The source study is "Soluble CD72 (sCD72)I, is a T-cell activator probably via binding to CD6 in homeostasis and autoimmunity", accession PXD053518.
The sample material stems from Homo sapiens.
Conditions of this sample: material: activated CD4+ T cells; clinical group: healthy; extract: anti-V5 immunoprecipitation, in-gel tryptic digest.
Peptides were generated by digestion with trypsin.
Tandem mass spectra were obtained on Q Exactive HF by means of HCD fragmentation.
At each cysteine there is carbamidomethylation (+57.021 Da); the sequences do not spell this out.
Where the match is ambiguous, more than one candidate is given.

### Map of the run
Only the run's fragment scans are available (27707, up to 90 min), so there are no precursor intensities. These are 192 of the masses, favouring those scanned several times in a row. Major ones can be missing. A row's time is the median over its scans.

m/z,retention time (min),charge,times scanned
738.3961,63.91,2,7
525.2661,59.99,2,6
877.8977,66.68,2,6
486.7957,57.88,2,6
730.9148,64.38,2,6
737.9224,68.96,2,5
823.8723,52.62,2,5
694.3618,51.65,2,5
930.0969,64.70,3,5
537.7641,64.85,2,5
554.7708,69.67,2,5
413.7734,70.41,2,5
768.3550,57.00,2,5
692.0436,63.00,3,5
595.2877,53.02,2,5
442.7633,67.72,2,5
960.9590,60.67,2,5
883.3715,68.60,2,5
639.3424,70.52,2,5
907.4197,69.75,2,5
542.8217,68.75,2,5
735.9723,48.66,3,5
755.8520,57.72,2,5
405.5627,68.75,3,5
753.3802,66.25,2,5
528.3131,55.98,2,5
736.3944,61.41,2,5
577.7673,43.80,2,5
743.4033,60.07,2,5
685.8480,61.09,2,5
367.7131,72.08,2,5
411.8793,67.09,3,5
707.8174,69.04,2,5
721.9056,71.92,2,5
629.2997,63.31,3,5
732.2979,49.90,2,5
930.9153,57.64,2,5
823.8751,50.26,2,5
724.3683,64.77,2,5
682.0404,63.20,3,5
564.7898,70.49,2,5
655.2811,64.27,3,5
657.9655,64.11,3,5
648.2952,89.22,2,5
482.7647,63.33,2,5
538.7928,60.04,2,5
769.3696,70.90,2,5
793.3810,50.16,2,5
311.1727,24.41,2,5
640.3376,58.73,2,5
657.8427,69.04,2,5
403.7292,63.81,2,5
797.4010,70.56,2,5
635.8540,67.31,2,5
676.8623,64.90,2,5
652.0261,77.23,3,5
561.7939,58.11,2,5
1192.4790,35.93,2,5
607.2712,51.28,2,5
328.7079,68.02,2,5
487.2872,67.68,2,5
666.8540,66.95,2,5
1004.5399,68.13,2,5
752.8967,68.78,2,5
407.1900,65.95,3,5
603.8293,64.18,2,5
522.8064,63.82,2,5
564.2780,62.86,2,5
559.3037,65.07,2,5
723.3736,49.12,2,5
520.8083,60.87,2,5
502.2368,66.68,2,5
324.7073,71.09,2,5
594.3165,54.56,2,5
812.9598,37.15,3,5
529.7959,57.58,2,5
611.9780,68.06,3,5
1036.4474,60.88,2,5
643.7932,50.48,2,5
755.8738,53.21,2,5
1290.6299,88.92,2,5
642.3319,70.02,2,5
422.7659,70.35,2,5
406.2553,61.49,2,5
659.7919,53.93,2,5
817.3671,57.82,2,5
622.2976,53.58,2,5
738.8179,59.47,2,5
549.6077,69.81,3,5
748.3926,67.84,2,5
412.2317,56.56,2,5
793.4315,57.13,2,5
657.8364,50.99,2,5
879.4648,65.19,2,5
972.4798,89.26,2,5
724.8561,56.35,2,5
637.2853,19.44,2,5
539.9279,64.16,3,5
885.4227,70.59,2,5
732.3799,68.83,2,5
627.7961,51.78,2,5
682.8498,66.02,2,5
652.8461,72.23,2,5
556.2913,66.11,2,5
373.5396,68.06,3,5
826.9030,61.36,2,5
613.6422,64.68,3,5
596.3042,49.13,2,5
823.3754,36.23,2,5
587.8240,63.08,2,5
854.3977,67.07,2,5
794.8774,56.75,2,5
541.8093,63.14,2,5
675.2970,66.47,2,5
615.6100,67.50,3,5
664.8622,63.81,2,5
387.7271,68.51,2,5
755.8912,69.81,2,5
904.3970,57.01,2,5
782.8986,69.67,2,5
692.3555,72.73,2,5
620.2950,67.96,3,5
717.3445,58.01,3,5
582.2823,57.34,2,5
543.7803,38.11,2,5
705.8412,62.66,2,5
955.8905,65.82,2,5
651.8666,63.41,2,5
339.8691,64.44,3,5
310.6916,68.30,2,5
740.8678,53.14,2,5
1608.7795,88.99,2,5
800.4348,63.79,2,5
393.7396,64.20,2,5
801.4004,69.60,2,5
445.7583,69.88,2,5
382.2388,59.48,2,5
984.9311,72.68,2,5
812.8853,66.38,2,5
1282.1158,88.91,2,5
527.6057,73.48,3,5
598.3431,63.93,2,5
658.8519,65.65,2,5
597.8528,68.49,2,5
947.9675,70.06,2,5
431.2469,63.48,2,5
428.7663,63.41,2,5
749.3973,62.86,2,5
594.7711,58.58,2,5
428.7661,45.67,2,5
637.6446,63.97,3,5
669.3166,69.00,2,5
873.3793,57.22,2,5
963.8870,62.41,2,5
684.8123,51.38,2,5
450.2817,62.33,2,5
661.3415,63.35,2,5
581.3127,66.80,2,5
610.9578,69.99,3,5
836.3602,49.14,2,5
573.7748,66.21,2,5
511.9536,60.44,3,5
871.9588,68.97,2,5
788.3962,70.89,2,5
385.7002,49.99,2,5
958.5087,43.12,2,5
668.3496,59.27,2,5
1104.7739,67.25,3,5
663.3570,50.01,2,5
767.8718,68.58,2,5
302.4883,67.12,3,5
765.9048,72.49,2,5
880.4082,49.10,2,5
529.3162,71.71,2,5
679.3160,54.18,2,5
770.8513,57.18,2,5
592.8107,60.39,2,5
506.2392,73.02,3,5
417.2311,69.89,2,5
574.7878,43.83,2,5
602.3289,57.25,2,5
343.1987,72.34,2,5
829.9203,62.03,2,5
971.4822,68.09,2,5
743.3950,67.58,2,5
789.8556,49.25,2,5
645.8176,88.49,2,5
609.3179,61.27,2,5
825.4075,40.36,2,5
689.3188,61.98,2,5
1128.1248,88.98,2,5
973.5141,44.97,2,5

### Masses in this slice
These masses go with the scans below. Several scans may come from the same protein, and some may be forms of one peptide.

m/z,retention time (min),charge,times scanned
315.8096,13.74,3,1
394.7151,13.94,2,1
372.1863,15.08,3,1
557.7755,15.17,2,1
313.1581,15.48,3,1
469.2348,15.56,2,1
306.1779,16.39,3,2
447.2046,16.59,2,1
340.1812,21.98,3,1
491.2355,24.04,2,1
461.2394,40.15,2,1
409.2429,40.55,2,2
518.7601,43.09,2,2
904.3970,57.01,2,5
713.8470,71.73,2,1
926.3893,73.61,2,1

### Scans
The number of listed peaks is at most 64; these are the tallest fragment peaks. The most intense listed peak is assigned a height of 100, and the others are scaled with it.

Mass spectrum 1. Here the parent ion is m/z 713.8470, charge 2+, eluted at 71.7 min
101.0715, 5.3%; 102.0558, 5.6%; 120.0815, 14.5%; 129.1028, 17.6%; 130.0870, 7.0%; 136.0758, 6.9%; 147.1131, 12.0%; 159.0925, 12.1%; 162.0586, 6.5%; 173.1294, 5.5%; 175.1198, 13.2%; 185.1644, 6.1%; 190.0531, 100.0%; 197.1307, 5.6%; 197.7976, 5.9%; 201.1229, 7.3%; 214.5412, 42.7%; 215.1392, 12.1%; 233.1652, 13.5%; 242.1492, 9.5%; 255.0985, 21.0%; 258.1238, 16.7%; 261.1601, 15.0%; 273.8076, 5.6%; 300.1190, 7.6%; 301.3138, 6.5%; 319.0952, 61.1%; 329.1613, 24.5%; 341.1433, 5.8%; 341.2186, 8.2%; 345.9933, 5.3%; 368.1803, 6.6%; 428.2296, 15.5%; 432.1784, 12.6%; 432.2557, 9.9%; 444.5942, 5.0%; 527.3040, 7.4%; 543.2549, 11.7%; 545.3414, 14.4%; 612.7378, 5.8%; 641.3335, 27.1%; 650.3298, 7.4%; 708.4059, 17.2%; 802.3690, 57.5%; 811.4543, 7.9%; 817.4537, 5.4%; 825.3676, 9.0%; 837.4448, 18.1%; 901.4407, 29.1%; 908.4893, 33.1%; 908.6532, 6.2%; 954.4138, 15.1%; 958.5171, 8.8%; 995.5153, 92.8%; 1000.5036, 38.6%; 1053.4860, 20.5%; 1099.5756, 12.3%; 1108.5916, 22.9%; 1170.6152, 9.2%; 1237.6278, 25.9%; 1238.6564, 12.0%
Assigned peaks:
m/z 147.1131: y1
m/z 432.2557: y3
m/z 545.3414: y4
m/z 708.4059: y5
m/z 837.4448: y6
m/z 908.4893: y7
m/z 995.5153: y8
m/z 1108.5916: y9
m/z 1237.6278: y10
m/z 190.0531: b1
m/z 319.0952: b2
m/z 432.1784: b3
m/z 129.1028: y1-H2O
m/z 130.0870: y1-NH3
m/z 255.0985: b2-CH4SO
m/z 368.1803: b3-CH4SO
m/z 162.0586: a1
m/z 173.1294: internal LS-CO
m/z 201.1229: internal LS
m/z 102.0558: immonium E
m/z 136.0758: immonium Y
Sequence: [+42.0106]-M[+15.9949]ELSAEYLREK 99%

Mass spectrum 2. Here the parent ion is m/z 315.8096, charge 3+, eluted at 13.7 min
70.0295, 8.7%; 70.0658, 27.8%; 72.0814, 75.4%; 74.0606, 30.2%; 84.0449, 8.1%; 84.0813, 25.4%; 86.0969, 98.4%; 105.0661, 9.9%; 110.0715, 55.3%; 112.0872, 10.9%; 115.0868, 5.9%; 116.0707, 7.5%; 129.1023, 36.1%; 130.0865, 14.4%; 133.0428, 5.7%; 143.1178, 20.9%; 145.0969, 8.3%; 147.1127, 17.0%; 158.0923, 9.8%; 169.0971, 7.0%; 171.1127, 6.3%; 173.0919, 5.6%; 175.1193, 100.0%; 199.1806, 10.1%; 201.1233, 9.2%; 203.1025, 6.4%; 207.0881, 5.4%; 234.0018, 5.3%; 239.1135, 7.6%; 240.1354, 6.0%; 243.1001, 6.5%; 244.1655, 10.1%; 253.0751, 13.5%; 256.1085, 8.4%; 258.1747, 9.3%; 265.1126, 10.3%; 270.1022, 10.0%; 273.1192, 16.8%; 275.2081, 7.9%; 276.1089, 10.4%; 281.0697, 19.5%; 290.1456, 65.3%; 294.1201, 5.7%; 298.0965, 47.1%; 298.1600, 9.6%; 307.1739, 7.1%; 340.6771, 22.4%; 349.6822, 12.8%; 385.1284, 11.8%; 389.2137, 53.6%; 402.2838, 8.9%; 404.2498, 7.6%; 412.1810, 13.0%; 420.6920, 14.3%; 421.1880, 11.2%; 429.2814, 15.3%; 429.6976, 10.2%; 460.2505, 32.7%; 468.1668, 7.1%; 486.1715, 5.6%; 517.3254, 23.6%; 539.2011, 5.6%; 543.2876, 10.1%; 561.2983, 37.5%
Assigned peaks:
m/z 175.1193: y1
m/z 290.1456: y2
m/z 389.2137: y3
m/z 460.2505: y4
m/z 561.2983: y5
m/z 349.6822: y6 2+
m/z 429.6976: y7 2+
m/z 385.1284: b3
m/z 486.1715: b4
m/z 158.0923: y1-NH3
m/z 273.1192: y2-NH3
m/z 543.2876: y5-H2O
m/z 340.6771: y6-H2O 2+
m/z 420.6920: y7-H2O 2+
m/z 421.1880: y7-NH3 2+
m/z 468.1668: b4-H2O
m/z 539.2011: b5-H2O
m/z 270.1022: b5-H2O 2+
m/z 143.1178: internal AV-CO
m/z 145.0969: internal TA-CO
m/z 171.1127: internal AV
m/z 173.0919: internal TA
m/z 239.1135: internal HT
m/z 298.0965: internal CH
m/z 72.0814: immonium V
m/z 74.0606: immonium T
m/z 110.0715: immonium H
m/z 112.0872: immonium R-NH3
m/z 133.0428: immonium C(cam)
Sequence: SCHTAVDR 90%

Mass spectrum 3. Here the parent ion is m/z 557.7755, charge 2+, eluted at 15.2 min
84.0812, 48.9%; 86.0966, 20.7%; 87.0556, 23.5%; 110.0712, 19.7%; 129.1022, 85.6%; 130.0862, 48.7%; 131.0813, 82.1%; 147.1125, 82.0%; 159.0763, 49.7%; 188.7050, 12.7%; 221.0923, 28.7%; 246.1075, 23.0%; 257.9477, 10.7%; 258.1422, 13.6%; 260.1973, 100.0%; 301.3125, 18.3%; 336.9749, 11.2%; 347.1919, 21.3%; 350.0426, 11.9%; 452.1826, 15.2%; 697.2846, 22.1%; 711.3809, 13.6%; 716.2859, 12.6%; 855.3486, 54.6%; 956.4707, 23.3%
Assigned peaks:
m/z 147.1125: y1
m/z 260.1973: y2
m/z 711.3809: y6
m/z 956.4707: y9
m/z 159.0763: b2
m/z 246.1075: b3
m/z 855.3486: b9
m/z 129.1022: y1-H2O
m/z 130.0862: y1-NH3
m/z 347.1919: y6-H2O 2+
m/z 131.0813: a2
m/z 84.0812: immonium K-NH3
m/z 86.0966: immonium L/I
m/z 110.0712: immonium H
Sequence: SASASHQADIK 99%

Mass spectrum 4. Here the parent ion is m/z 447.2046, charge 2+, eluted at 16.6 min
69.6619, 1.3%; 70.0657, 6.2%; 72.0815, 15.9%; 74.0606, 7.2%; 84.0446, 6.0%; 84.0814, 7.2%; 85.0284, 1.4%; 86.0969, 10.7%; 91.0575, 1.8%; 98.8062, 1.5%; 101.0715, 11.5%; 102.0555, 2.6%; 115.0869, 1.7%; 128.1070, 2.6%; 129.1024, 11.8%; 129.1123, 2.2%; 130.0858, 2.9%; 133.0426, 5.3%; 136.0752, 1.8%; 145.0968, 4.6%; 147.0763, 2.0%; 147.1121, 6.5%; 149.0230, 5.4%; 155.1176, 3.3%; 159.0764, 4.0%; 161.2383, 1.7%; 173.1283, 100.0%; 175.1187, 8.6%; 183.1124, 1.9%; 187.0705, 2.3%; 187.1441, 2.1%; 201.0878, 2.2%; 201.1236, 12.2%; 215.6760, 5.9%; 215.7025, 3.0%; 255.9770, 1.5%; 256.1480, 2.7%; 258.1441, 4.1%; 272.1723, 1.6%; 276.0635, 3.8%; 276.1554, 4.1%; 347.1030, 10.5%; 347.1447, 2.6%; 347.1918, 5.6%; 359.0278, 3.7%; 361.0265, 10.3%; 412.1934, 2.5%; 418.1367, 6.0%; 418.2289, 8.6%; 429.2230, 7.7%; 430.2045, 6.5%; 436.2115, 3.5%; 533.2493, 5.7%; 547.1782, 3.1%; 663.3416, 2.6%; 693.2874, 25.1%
Assigned peaks:
m/z 147.1121: y1
m/z 276.1554: y2
m/z 347.1918: y3
m/z 418.2289: y4
m/z 533.2493: y5
m/z 693.2874: y6
m/z 347.1447: y6 2+
m/z 201.1236: b2
m/z 129.1024: y1-H2O
m/z 130.0858: y1-NH3
m/z 258.1441: y2-H2O
m/z 183.1124: b2-H2O
m/z 74.0606: a1
m/z 173.1283: a2
m/z 159.0764: internal DA-CO
m/z 187.0705: internal DA
m/z 201.0878: internal AE
m/z 276.0635: internal CD
m/z 347.1030: internal CDA
m/z 418.1367: internal CDAA
m/z 72.0815: immonium V
m/z 84.0446: immonium E-H2O
m/z 84.0814: immonium K-NH3
m/z 102.0555: immonium E
m/z 133.0426: immonium C(cam)
Sequence: TVCDAAEK 99%

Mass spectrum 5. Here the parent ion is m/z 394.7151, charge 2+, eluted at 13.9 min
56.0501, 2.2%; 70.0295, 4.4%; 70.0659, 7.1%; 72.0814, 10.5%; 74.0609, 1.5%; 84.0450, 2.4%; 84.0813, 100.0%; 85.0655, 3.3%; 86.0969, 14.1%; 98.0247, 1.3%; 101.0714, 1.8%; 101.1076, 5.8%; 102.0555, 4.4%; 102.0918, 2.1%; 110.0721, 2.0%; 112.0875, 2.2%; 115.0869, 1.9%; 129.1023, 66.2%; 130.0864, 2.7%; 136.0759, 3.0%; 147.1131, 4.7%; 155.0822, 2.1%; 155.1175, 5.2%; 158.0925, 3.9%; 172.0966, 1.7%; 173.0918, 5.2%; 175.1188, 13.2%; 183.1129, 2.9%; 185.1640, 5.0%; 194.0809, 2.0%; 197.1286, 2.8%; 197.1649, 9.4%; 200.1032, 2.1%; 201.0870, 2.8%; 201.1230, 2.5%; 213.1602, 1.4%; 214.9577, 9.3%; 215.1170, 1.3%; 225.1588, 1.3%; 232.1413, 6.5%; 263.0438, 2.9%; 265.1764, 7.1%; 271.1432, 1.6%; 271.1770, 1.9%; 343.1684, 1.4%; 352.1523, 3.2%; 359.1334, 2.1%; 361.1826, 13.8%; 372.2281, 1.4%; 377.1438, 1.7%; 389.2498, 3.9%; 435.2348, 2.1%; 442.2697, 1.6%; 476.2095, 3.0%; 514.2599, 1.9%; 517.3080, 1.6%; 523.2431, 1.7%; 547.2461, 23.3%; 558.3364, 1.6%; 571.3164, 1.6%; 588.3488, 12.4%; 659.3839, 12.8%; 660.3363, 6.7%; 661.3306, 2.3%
Assigned peaks:
m/z 175.1188: y1
m/z 232.1413: y2
m/z 361.1826: y3
m/z 476.2095: y4
m/z 547.2461: y5
m/z 660.3363: y6
m/z 158.0925: y1-NH3
m/z 343.1684: y3-H2O
m/z 225.1588: b2-NH3
m/z 101.1076: a1
m/z 84.0450: immonium E-H2O
m/z 84.0813: immonium K-NH3
m/z 86.0969: immonium L/I
m/z 102.0555: immonium E
m/z 112.0875: immonium R-NH3
Sequence: KIADEGR 99%

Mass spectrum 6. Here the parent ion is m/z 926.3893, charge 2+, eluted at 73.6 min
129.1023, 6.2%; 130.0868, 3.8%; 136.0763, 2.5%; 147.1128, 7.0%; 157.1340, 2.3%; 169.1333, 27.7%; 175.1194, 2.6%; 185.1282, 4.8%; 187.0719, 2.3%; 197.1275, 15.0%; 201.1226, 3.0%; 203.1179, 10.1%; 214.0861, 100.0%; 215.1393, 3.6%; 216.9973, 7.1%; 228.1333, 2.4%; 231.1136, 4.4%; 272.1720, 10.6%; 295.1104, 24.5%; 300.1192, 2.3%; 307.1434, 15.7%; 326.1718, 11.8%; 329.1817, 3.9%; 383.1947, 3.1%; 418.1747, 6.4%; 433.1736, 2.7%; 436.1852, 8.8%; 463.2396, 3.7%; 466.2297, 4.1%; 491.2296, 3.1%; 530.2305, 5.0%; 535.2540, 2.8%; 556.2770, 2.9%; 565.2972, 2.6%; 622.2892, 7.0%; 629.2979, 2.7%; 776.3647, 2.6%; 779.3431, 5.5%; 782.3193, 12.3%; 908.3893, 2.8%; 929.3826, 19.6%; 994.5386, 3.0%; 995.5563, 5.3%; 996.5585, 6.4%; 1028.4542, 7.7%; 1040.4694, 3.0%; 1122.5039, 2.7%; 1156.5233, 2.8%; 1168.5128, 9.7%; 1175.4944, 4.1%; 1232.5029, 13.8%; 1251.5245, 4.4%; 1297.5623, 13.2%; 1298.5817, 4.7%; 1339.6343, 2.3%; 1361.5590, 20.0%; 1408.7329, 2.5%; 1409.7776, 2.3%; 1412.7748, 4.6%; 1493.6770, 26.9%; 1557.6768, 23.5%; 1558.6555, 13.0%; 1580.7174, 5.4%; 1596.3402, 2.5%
Assigned peaks:
m/z 147.1128: y1
m/z 307.1434: y2
m/z 436.1852: y3
m/z 535.2540: y4
m/z 622.2892: y5
m/z 782.3193: y6
m/z 929.3826: y7
m/z 1028.4542: y8
m/z 1175.4944: y9
m/z 1232.5029: y10
m/z 1361.5590: y11
m/z 1557.6768: y13
m/z 779.3431: y13 2+
m/z 295.1104: b2
m/z 491.2296: b4
m/z 129.1023: y1-H2O
m/z 130.0868: y1-NH3
m/z 418.1747: y3-H2O
m/z 1168.5128: y10-CH4SO
m/z 1297.5623: y11-CH4SO
m/z 1493.6770: y13-CH4SO
m/z 231.1136: b2-CH4SO
m/z 556.2770: b5-CH4SO
m/z 463.2396: a4
m/z 326.1718: internal PVE
m/z 383.1947: internal PVEG
m/z 433.1736: internal VEGM[+15.9949]
m/z 530.2305: internal PVEGM[+15.9949]
m/z 629.2979: internal PVEGM[+15.9949]V
Sequence: FM[+15.9949]PVEGM[+15.9949]VFCSVECK 99%

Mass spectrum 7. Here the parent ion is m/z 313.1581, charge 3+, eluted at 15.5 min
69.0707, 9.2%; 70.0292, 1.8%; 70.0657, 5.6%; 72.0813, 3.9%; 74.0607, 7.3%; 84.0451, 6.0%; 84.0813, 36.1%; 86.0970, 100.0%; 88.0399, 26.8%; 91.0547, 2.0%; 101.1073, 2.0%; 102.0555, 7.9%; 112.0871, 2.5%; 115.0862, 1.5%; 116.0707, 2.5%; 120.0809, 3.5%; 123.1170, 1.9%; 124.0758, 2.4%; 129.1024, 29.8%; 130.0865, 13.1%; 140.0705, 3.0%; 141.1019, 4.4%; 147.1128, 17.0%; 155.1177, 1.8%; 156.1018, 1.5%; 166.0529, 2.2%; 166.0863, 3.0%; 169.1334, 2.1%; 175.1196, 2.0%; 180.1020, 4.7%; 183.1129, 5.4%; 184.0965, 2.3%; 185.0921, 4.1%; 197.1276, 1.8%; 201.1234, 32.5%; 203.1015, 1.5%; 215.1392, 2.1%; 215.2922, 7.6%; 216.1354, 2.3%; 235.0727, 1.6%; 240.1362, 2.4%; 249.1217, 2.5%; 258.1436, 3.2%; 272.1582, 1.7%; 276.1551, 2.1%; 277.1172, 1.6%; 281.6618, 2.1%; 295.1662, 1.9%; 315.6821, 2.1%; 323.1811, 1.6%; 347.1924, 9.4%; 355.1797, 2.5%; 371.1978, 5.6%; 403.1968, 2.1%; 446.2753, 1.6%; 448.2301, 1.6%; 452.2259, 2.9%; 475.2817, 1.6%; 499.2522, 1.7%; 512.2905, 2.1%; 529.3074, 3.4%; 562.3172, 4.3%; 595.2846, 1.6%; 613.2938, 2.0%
Assigned peaks:
m/z 147.1128: y1
m/z 74.0607: y1 2+
m/z 276.1551: y2
m/z 347.1924: y3
m/z 475.2817: y4
m/z 562.3172: y5
m/z 281.6618: y5 2+
m/z 355.1797: y6 2+
m/z 129.1024: y1-H2O
m/z 130.0865: y1-NH3
m/z 258.1436: y2-H2O
m/z 323.1811: y6-CH4SO 2+
m/z 88.0399: a1
m/z 201.1234: a2
m/z 216.1354: internal SK
m/z 235.0727: internal M[+15.9949]S
m/z 84.0451: immonium E-H2O
m/z 84.0813: immonium K-NH3
m/z 86.0970: immonium L/I
m/z 101.1073: immonium K
m/z 102.0555: immonium E
Sequence: DLM[+15.9949]SKAEK 90%

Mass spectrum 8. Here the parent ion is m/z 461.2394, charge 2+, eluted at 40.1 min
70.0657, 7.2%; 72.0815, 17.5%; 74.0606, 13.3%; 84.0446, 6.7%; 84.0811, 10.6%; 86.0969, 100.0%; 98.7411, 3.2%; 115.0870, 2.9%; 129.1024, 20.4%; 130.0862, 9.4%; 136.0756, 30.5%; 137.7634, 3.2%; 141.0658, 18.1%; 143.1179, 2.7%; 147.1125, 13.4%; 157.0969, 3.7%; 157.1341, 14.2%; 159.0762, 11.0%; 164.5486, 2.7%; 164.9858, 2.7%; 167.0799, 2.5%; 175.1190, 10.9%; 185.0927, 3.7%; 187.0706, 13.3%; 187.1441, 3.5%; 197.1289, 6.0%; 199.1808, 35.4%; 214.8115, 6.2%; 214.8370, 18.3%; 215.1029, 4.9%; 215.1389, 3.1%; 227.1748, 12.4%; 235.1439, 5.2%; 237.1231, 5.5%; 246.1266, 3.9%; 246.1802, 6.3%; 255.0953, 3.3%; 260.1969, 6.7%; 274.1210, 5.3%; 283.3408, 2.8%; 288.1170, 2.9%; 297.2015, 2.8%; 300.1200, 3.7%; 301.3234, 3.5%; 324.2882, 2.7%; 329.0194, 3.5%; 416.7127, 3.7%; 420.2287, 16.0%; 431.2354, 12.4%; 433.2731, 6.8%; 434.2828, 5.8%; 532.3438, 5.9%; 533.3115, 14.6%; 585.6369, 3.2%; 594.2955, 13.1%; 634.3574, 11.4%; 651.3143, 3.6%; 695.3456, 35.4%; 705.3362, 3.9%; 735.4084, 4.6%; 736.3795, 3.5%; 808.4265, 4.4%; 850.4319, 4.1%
Assigned peaks:
m/z 147.1125: y1
m/z 260.1969: y2
m/z 420.2287: y3
m/z 533.3115: y4
m/z 634.3574: y5
m/z 735.4084: y6
m/z 850.4319: y7
m/z 187.0706: b2
m/z 288.1170: b3
m/z 129.1024: y1-H2O
m/z 130.0862: y1-NH3
m/z 416.7127: y7-H2O 2+
m/z 159.0762: a2
m/z 74.0606: immonium T
m/z 84.0811: immonium K-NH3
m/z 86.0969: immonium L/I
Sequence: ADTTICLK 99%

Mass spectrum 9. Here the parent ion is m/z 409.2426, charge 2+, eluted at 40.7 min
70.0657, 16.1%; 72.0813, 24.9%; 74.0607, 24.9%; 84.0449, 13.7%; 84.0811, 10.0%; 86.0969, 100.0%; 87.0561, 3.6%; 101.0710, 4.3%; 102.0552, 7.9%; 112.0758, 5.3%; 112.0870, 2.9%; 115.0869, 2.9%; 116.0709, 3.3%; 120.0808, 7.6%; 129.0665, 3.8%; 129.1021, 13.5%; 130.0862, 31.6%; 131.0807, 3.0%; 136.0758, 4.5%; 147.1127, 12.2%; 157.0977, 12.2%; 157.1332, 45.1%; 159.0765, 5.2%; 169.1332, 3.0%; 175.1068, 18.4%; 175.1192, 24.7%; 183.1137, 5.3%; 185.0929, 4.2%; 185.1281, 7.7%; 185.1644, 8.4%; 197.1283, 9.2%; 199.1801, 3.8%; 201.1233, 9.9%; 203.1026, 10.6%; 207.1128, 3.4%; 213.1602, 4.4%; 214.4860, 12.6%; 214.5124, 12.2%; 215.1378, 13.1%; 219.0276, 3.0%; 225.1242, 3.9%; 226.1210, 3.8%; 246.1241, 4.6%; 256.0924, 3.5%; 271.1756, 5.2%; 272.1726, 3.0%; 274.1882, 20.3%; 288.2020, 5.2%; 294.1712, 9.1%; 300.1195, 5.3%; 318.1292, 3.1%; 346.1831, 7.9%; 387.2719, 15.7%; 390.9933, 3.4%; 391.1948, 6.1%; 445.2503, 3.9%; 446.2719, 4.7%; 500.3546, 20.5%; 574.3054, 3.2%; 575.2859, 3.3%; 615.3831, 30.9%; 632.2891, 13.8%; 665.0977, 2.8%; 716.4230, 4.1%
Assigned peaks:
m/z 175.1192: y1
m/z 288.2020: y2
m/z 387.2719: y3
m/z 500.3546: y4
m/z 615.3831: y5
m/z 716.4230: y6
m/z 203.1026: b2
m/z 318.1292: b3
m/z 271.1756: y2-NH3
m/z 185.0929: b2-H2O
m/z 300.1195: b3-H2O
m/z 74.0607: a1
m/z 175.1068: a2
m/z 185.1644: internal IV-CO
m/z 213.1602: internal IV
m/z 72.0813: immonium V
m/z 86.0969: immonium L/I
m/z 112.0870: immonium R-NH3
Sequence: TTDIVIR 99%

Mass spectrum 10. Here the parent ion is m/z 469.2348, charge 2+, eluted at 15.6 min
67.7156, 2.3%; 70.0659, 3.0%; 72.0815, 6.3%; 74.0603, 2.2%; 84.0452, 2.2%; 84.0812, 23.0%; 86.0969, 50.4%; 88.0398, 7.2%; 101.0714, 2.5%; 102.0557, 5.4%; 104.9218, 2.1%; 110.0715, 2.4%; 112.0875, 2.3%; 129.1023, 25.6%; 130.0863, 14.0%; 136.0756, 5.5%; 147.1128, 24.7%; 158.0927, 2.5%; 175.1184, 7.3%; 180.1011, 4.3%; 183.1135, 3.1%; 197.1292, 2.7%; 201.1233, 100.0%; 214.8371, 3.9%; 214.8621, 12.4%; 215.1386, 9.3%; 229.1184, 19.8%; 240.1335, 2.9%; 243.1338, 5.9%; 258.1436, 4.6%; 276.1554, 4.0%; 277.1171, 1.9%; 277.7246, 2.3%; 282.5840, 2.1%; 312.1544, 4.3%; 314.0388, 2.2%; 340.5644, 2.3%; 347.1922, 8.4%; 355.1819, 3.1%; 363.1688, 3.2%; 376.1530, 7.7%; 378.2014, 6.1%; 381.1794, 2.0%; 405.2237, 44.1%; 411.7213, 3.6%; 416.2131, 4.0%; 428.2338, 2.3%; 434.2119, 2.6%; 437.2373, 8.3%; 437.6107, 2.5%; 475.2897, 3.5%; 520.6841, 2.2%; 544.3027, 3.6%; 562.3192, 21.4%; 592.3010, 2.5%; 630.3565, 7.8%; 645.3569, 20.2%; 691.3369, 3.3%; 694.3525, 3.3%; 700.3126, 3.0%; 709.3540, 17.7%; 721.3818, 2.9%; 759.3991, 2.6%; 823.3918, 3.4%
The same neutral mass as scan 7, in a different charge state and at about the same time. Recurring here: that scan's y1, y2, y3, y4, y5 and y6 2+.
Assigned peaks:
m/z 147.1128: y1
m/z 276.1554: y2
m/z 347.1922: y3
m/z 475.2897: y4
m/z 562.3192: y5
m/z 709.3540: y6
m/z 355.1819: y6 2+
m/z 411.7213: y7 2+
m/z 229.1184: b2
m/z 376.1530: b3
m/z 129.1023: y1-H2O
m/z 130.0863: y1-NH3
m/z 258.1436: y2-H2O
m/z 645.3569: y6-CH4SO
m/z 312.1544: b3-CH4SO
m/z 88.0398: a1
m/z 201.1233: a2
m/z 437.2373: precursor-CH4SO 2+
m/z 363.1688: internal M[+15.9949]SK
m/z 416.2131: internal SKAE
m/z 84.0452: immonium E-H2O
m/z 84.0812: immonium K-NH3
m/z 86.0969: immonium L/I
m/z 102.0557: immonium E
Sequence: DLM[+15.9949]SKAEK 99%

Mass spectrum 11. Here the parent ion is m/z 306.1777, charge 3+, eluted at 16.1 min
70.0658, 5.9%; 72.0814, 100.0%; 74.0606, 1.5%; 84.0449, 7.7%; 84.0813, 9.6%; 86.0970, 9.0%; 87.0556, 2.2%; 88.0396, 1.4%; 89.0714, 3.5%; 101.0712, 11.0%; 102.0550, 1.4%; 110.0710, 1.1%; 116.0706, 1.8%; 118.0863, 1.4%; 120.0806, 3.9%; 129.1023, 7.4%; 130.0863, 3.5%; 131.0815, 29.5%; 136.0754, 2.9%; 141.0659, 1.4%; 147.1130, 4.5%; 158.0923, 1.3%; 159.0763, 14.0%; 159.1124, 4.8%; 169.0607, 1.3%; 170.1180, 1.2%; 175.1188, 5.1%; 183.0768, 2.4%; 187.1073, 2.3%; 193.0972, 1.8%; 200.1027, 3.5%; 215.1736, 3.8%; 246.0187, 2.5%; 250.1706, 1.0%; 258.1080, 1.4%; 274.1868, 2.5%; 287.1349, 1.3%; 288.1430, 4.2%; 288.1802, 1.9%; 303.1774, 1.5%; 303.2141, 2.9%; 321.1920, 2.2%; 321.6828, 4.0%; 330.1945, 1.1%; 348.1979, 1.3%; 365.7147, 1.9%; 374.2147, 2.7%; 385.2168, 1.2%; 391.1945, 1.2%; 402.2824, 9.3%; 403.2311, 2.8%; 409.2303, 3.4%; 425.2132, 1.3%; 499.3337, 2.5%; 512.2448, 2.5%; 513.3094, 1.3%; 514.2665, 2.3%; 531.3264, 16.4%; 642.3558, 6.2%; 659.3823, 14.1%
Assigned peaks:
m/z 147.1130: y1
m/z 74.0606: y1 2+
m/z 303.2141: y2
m/z 402.2824: y3
m/z 531.3264: y4
m/z 659.3823: y5
m/z 330.1945: y5 2+
m/z 365.7147: y6 2+
m/z 409.2303: y7 2+
m/z 187.1073: b2
m/z 129.1023: y1-H2O
m/z 130.0863: y1-NH3
m/z 513.3094: y4-H2O
m/z 642.3558: y5-NH3
m/z 321.1920: y5-H2O 2+
m/z 321.6828: y5-NH3 2+
m/z 159.1124: a2
m/z 131.0815: internal SA-CO
m/z 141.0659: internal SA-H2O
m/z 159.0763: internal SA
m/z 200.1027: internal AQ
m/z 258.1080: internal QE
m/z 287.1349: internal SAQ
m/z 385.2168: internal EVR
m/z 72.0814: immonium V
m/z 84.0449: immonium E-H2O
m/z 84.0813: immonium K-NH3
m/z 101.0712: immonium Q
m/z 102.0550: immonium E
Sequence: VSAQEVRK 99%

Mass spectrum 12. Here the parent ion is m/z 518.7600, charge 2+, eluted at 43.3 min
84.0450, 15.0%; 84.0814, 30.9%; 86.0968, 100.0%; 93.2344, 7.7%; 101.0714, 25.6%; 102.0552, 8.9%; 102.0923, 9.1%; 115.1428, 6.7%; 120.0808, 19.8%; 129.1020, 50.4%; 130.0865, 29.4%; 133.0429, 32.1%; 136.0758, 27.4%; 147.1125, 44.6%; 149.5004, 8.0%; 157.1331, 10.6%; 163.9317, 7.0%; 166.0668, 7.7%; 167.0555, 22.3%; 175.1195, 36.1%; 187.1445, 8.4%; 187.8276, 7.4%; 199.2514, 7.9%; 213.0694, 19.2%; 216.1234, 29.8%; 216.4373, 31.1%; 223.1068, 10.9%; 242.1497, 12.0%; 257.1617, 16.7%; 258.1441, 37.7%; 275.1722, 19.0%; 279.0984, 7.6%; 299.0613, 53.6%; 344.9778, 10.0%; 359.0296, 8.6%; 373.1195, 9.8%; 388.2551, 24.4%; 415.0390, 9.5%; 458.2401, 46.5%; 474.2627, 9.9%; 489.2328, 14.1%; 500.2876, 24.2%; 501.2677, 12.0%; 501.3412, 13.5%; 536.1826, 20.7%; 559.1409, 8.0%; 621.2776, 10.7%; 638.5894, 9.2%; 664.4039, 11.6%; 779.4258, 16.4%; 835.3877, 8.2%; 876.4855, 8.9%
Assigned peaks:
m/z 147.1125: y1
m/z 275.1722: y2
m/z 388.2551: y3
m/z 501.3412: y4
m/z 664.4039: y5
m/z 779.4258: y6
m/z 876.4855: y7
m/z 373.1195: b3
m/z 536.1826: b4
m/z 129.1020: y1-H2O
m/z 130.0865: y1-NH3
m/z 257.1617: y2-H2O
m/z 258.1441: y2-NH3
m/z 133.0429: a1
m/z 489.2328: internal PDYI
m/z 84.0450: immonium Q-NH3
m/z 84.0814: immonium K-NH3
m/z 86.0968: immonium L/I
m/z 101.0714: immonium Q
m/z 136.0758: immonium Y
Sequence: CPDYIIQK 99%

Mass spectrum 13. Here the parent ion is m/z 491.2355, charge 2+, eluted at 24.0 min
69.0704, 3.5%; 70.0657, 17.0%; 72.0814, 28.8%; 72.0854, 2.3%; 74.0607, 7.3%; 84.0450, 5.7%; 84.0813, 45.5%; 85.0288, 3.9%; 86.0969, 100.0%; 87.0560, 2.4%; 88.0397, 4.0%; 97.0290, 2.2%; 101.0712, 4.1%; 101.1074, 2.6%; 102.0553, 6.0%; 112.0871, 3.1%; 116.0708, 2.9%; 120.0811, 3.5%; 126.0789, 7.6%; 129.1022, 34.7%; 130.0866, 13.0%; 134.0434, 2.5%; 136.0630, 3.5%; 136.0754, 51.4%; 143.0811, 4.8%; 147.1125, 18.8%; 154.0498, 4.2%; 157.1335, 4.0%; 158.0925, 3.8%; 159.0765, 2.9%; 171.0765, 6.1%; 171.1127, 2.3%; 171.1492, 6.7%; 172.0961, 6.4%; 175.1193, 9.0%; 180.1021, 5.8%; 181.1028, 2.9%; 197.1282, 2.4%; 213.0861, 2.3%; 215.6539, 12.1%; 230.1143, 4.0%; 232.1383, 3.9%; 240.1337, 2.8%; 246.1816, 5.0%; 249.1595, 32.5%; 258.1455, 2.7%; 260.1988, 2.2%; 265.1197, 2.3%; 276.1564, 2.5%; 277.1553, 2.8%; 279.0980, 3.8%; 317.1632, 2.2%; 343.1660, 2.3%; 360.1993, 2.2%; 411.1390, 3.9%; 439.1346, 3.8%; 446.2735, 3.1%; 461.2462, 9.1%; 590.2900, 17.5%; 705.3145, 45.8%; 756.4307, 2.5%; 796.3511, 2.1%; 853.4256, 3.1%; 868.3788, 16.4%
Assigned peaks:
m/z 175.1193: y1
m/z 232.1383: y2
m/z 360.1993: y3
m/z 461.2462: y4
m/z 590.2900: y5
m/z 705.3145: y6
m/z 868.3788: y7
m/z 277.1553: b2
m/z 158.0925: y1-NH3
m/z 249.1595: a2
m/z 230.1143: internal TQ
m/z 279.0980: internal YD
m/z 74.0607: immonium T
m/z 84.0450: immonium E-H2O
m/z 86.0969: immonium L/I
m/z 88.0397: immonium D
m/z 101.0712: immonium Q
m/z 102.0553: immonium E
m/z 112.0871: immonium R-NH3
m/z 136.0754: immonium Y
Sequence: IYDETQGR 99%

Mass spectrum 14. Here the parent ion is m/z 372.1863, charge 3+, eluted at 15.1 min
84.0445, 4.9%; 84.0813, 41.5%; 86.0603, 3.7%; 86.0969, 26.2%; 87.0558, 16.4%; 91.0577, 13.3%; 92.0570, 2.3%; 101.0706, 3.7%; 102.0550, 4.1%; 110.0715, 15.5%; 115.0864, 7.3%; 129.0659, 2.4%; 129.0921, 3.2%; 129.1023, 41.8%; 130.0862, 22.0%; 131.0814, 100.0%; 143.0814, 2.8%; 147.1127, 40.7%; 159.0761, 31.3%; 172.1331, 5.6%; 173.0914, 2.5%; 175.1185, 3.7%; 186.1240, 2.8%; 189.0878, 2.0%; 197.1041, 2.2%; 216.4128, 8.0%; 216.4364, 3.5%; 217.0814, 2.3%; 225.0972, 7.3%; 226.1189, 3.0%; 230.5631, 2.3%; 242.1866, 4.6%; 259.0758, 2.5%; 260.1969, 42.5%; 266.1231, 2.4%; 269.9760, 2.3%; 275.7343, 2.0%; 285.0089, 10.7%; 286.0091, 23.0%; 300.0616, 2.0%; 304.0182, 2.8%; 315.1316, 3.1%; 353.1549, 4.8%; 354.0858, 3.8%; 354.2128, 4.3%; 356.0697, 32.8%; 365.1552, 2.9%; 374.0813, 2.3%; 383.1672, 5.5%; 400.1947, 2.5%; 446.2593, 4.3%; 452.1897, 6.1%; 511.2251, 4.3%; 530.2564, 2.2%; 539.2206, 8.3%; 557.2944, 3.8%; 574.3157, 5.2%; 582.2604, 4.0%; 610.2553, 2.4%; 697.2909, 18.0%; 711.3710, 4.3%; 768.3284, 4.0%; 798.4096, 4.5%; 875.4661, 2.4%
Same neutral mass as scan 3, at another charge and at about the same time. The peaks in common include scan 3's b2, y1, y2 and y6.
Assigned peaks:
m/z 147.1127: y1
m/z 260.1969: y2
m/z 446.2593: y4
m/z 574.3157: y5
m/z 711.3710: y6
m/z 798.4096: y7
m/z 159.0761: b2
m/z 129.1023: y1-H2O
m/z 130.0862: y1-NH3
m/z 242.1866: y2-H2O
m/z 557.2944: y5-NH3
m/z 131.0814: a2
m/z 197.1041: internal SH-CO
m/z 225.0972: internal SH
m/z 266.1231: internal HQ
m/z 315.1316: internal QAD
m/z 353.1549: internal SHQ
m/z 383.1672: internal SASH
m/z 452.1897: internal HQAD
m/z 84.0445: immonium Q-NH3
m/z 84.0813: immonium K-NH3
m/z 86.0969: immonium L/I
m/z 101.0706: immonium Q
m/z 110.0715: immonium H
Sequence: SASASHQADIK 99%

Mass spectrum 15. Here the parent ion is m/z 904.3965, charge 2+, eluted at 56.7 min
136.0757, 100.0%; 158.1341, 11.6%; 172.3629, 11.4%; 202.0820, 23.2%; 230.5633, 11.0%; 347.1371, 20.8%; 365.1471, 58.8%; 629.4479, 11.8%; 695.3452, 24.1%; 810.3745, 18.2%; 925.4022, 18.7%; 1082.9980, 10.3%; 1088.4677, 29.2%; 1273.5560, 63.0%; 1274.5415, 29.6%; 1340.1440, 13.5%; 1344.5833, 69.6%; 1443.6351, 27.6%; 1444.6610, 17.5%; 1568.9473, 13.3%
Assigned peaks:
m/z 695.3452: y6
m/z 810.3745: y7
m/z 925.4022: y8
m/z 1088.4677: y9
m/z 1273.5560: y11
m/z 1344.5833: y12
m/z 1443.6351: y13
m/z 202.0820: b2
m/z 365.1471: b3
m/z 347.1371: b3-H2O
m/z 136.0757: immonium Y
Sequence: NSYVAGQYDDAASYQR 99%

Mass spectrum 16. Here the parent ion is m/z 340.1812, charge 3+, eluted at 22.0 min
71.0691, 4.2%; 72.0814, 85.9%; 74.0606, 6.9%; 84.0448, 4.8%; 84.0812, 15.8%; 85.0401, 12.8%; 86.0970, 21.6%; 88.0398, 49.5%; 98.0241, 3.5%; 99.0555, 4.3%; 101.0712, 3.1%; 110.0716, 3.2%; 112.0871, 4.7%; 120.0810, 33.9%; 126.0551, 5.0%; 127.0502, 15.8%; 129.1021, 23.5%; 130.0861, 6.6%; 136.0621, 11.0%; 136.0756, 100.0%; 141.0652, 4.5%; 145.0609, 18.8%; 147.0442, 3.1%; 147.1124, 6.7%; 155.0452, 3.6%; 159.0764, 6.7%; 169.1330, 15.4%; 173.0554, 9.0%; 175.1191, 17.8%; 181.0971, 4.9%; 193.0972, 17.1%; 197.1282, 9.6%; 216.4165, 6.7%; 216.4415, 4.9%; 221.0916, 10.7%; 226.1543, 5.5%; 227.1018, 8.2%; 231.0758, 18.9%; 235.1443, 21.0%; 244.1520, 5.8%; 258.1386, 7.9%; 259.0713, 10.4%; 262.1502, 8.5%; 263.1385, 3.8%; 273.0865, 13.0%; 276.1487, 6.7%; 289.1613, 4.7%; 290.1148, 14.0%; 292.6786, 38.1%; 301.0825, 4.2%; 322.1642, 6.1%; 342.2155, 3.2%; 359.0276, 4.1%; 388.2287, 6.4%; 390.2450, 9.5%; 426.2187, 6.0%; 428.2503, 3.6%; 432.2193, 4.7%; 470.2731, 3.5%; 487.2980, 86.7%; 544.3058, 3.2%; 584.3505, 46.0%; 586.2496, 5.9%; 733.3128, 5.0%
Assigned peaks:
m/z 175.1191: y1
m/z 262.1502: y2
m/z 390.2450: y3
m/z 487.2980: y4
m/z 244.1520: y4 2+
m/z 584.3505: y5
m/z 292.6786: y5 2+
m/z 342.2155: y6 2+
m/z 173.0554: b2
m/z 470.2731: y4-NH3
m/z 235.1443: y4-H2O 2+
m/z 155.0452: b2-H2O
m/z 88.0398: a1
m/z 145.0609: a2
m/z 169.1330: internal VP-CO
m/z 193.0972: internal GY-CO
m/z 197.1282: internal VP
m/z 221.0916: internal GY
m/z 226.1543: internal PK
m/z 263.1385: internal YV
m/z 72.0814: immonium V
m/z 84.0812: immonium K-NH3
m/z 112.0871: immonium R-NH3
m/z 136.0756: immonium Y
Sequence: DGYVPPKSR 99%

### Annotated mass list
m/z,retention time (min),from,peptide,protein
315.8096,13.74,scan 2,SCHTAVDR,"TF of Bos taurus, a contaminant"
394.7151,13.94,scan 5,KIADEGR,PTPRC
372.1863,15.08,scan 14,SASASHQADIK,LBR
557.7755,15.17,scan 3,SASASHQADIK,LBR
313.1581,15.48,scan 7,DLM[+15.9949]SKAEK,PGK1
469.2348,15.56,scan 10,DLM[+15.9949]SKAEK,PGK1
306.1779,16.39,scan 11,VSAQEVRK,EZR
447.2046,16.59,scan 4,TVCDAAEK,PLIN3
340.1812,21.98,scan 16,DGYVPPKSR,CORO1A
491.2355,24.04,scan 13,IYDETQGR,SMCHD1
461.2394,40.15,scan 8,ADTTICLK,PTPRC
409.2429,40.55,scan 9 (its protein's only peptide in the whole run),TTDIVIR,UBE2O (rests on one peptide)
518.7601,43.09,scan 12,CPDYIIQK,PTPRC
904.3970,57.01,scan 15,NSYVAGQYDDAASYQR,G6PD
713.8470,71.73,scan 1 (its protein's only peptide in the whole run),[+42.0106]-M[+15.9949]ELSAEYLREK,BOLA2 (rests on one peptide)
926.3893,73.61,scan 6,FM[+15.9949]PVEGM[+15.9949]VFCSVECK,TES

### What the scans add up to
- Scans 5, 8 and 12: 3 peptides of Receptor-type tyrosine-protein phosphatase C (PTPRC, P08575). These scans cover residues 317-324, 645-651 and 789-796 of its 1306 residues.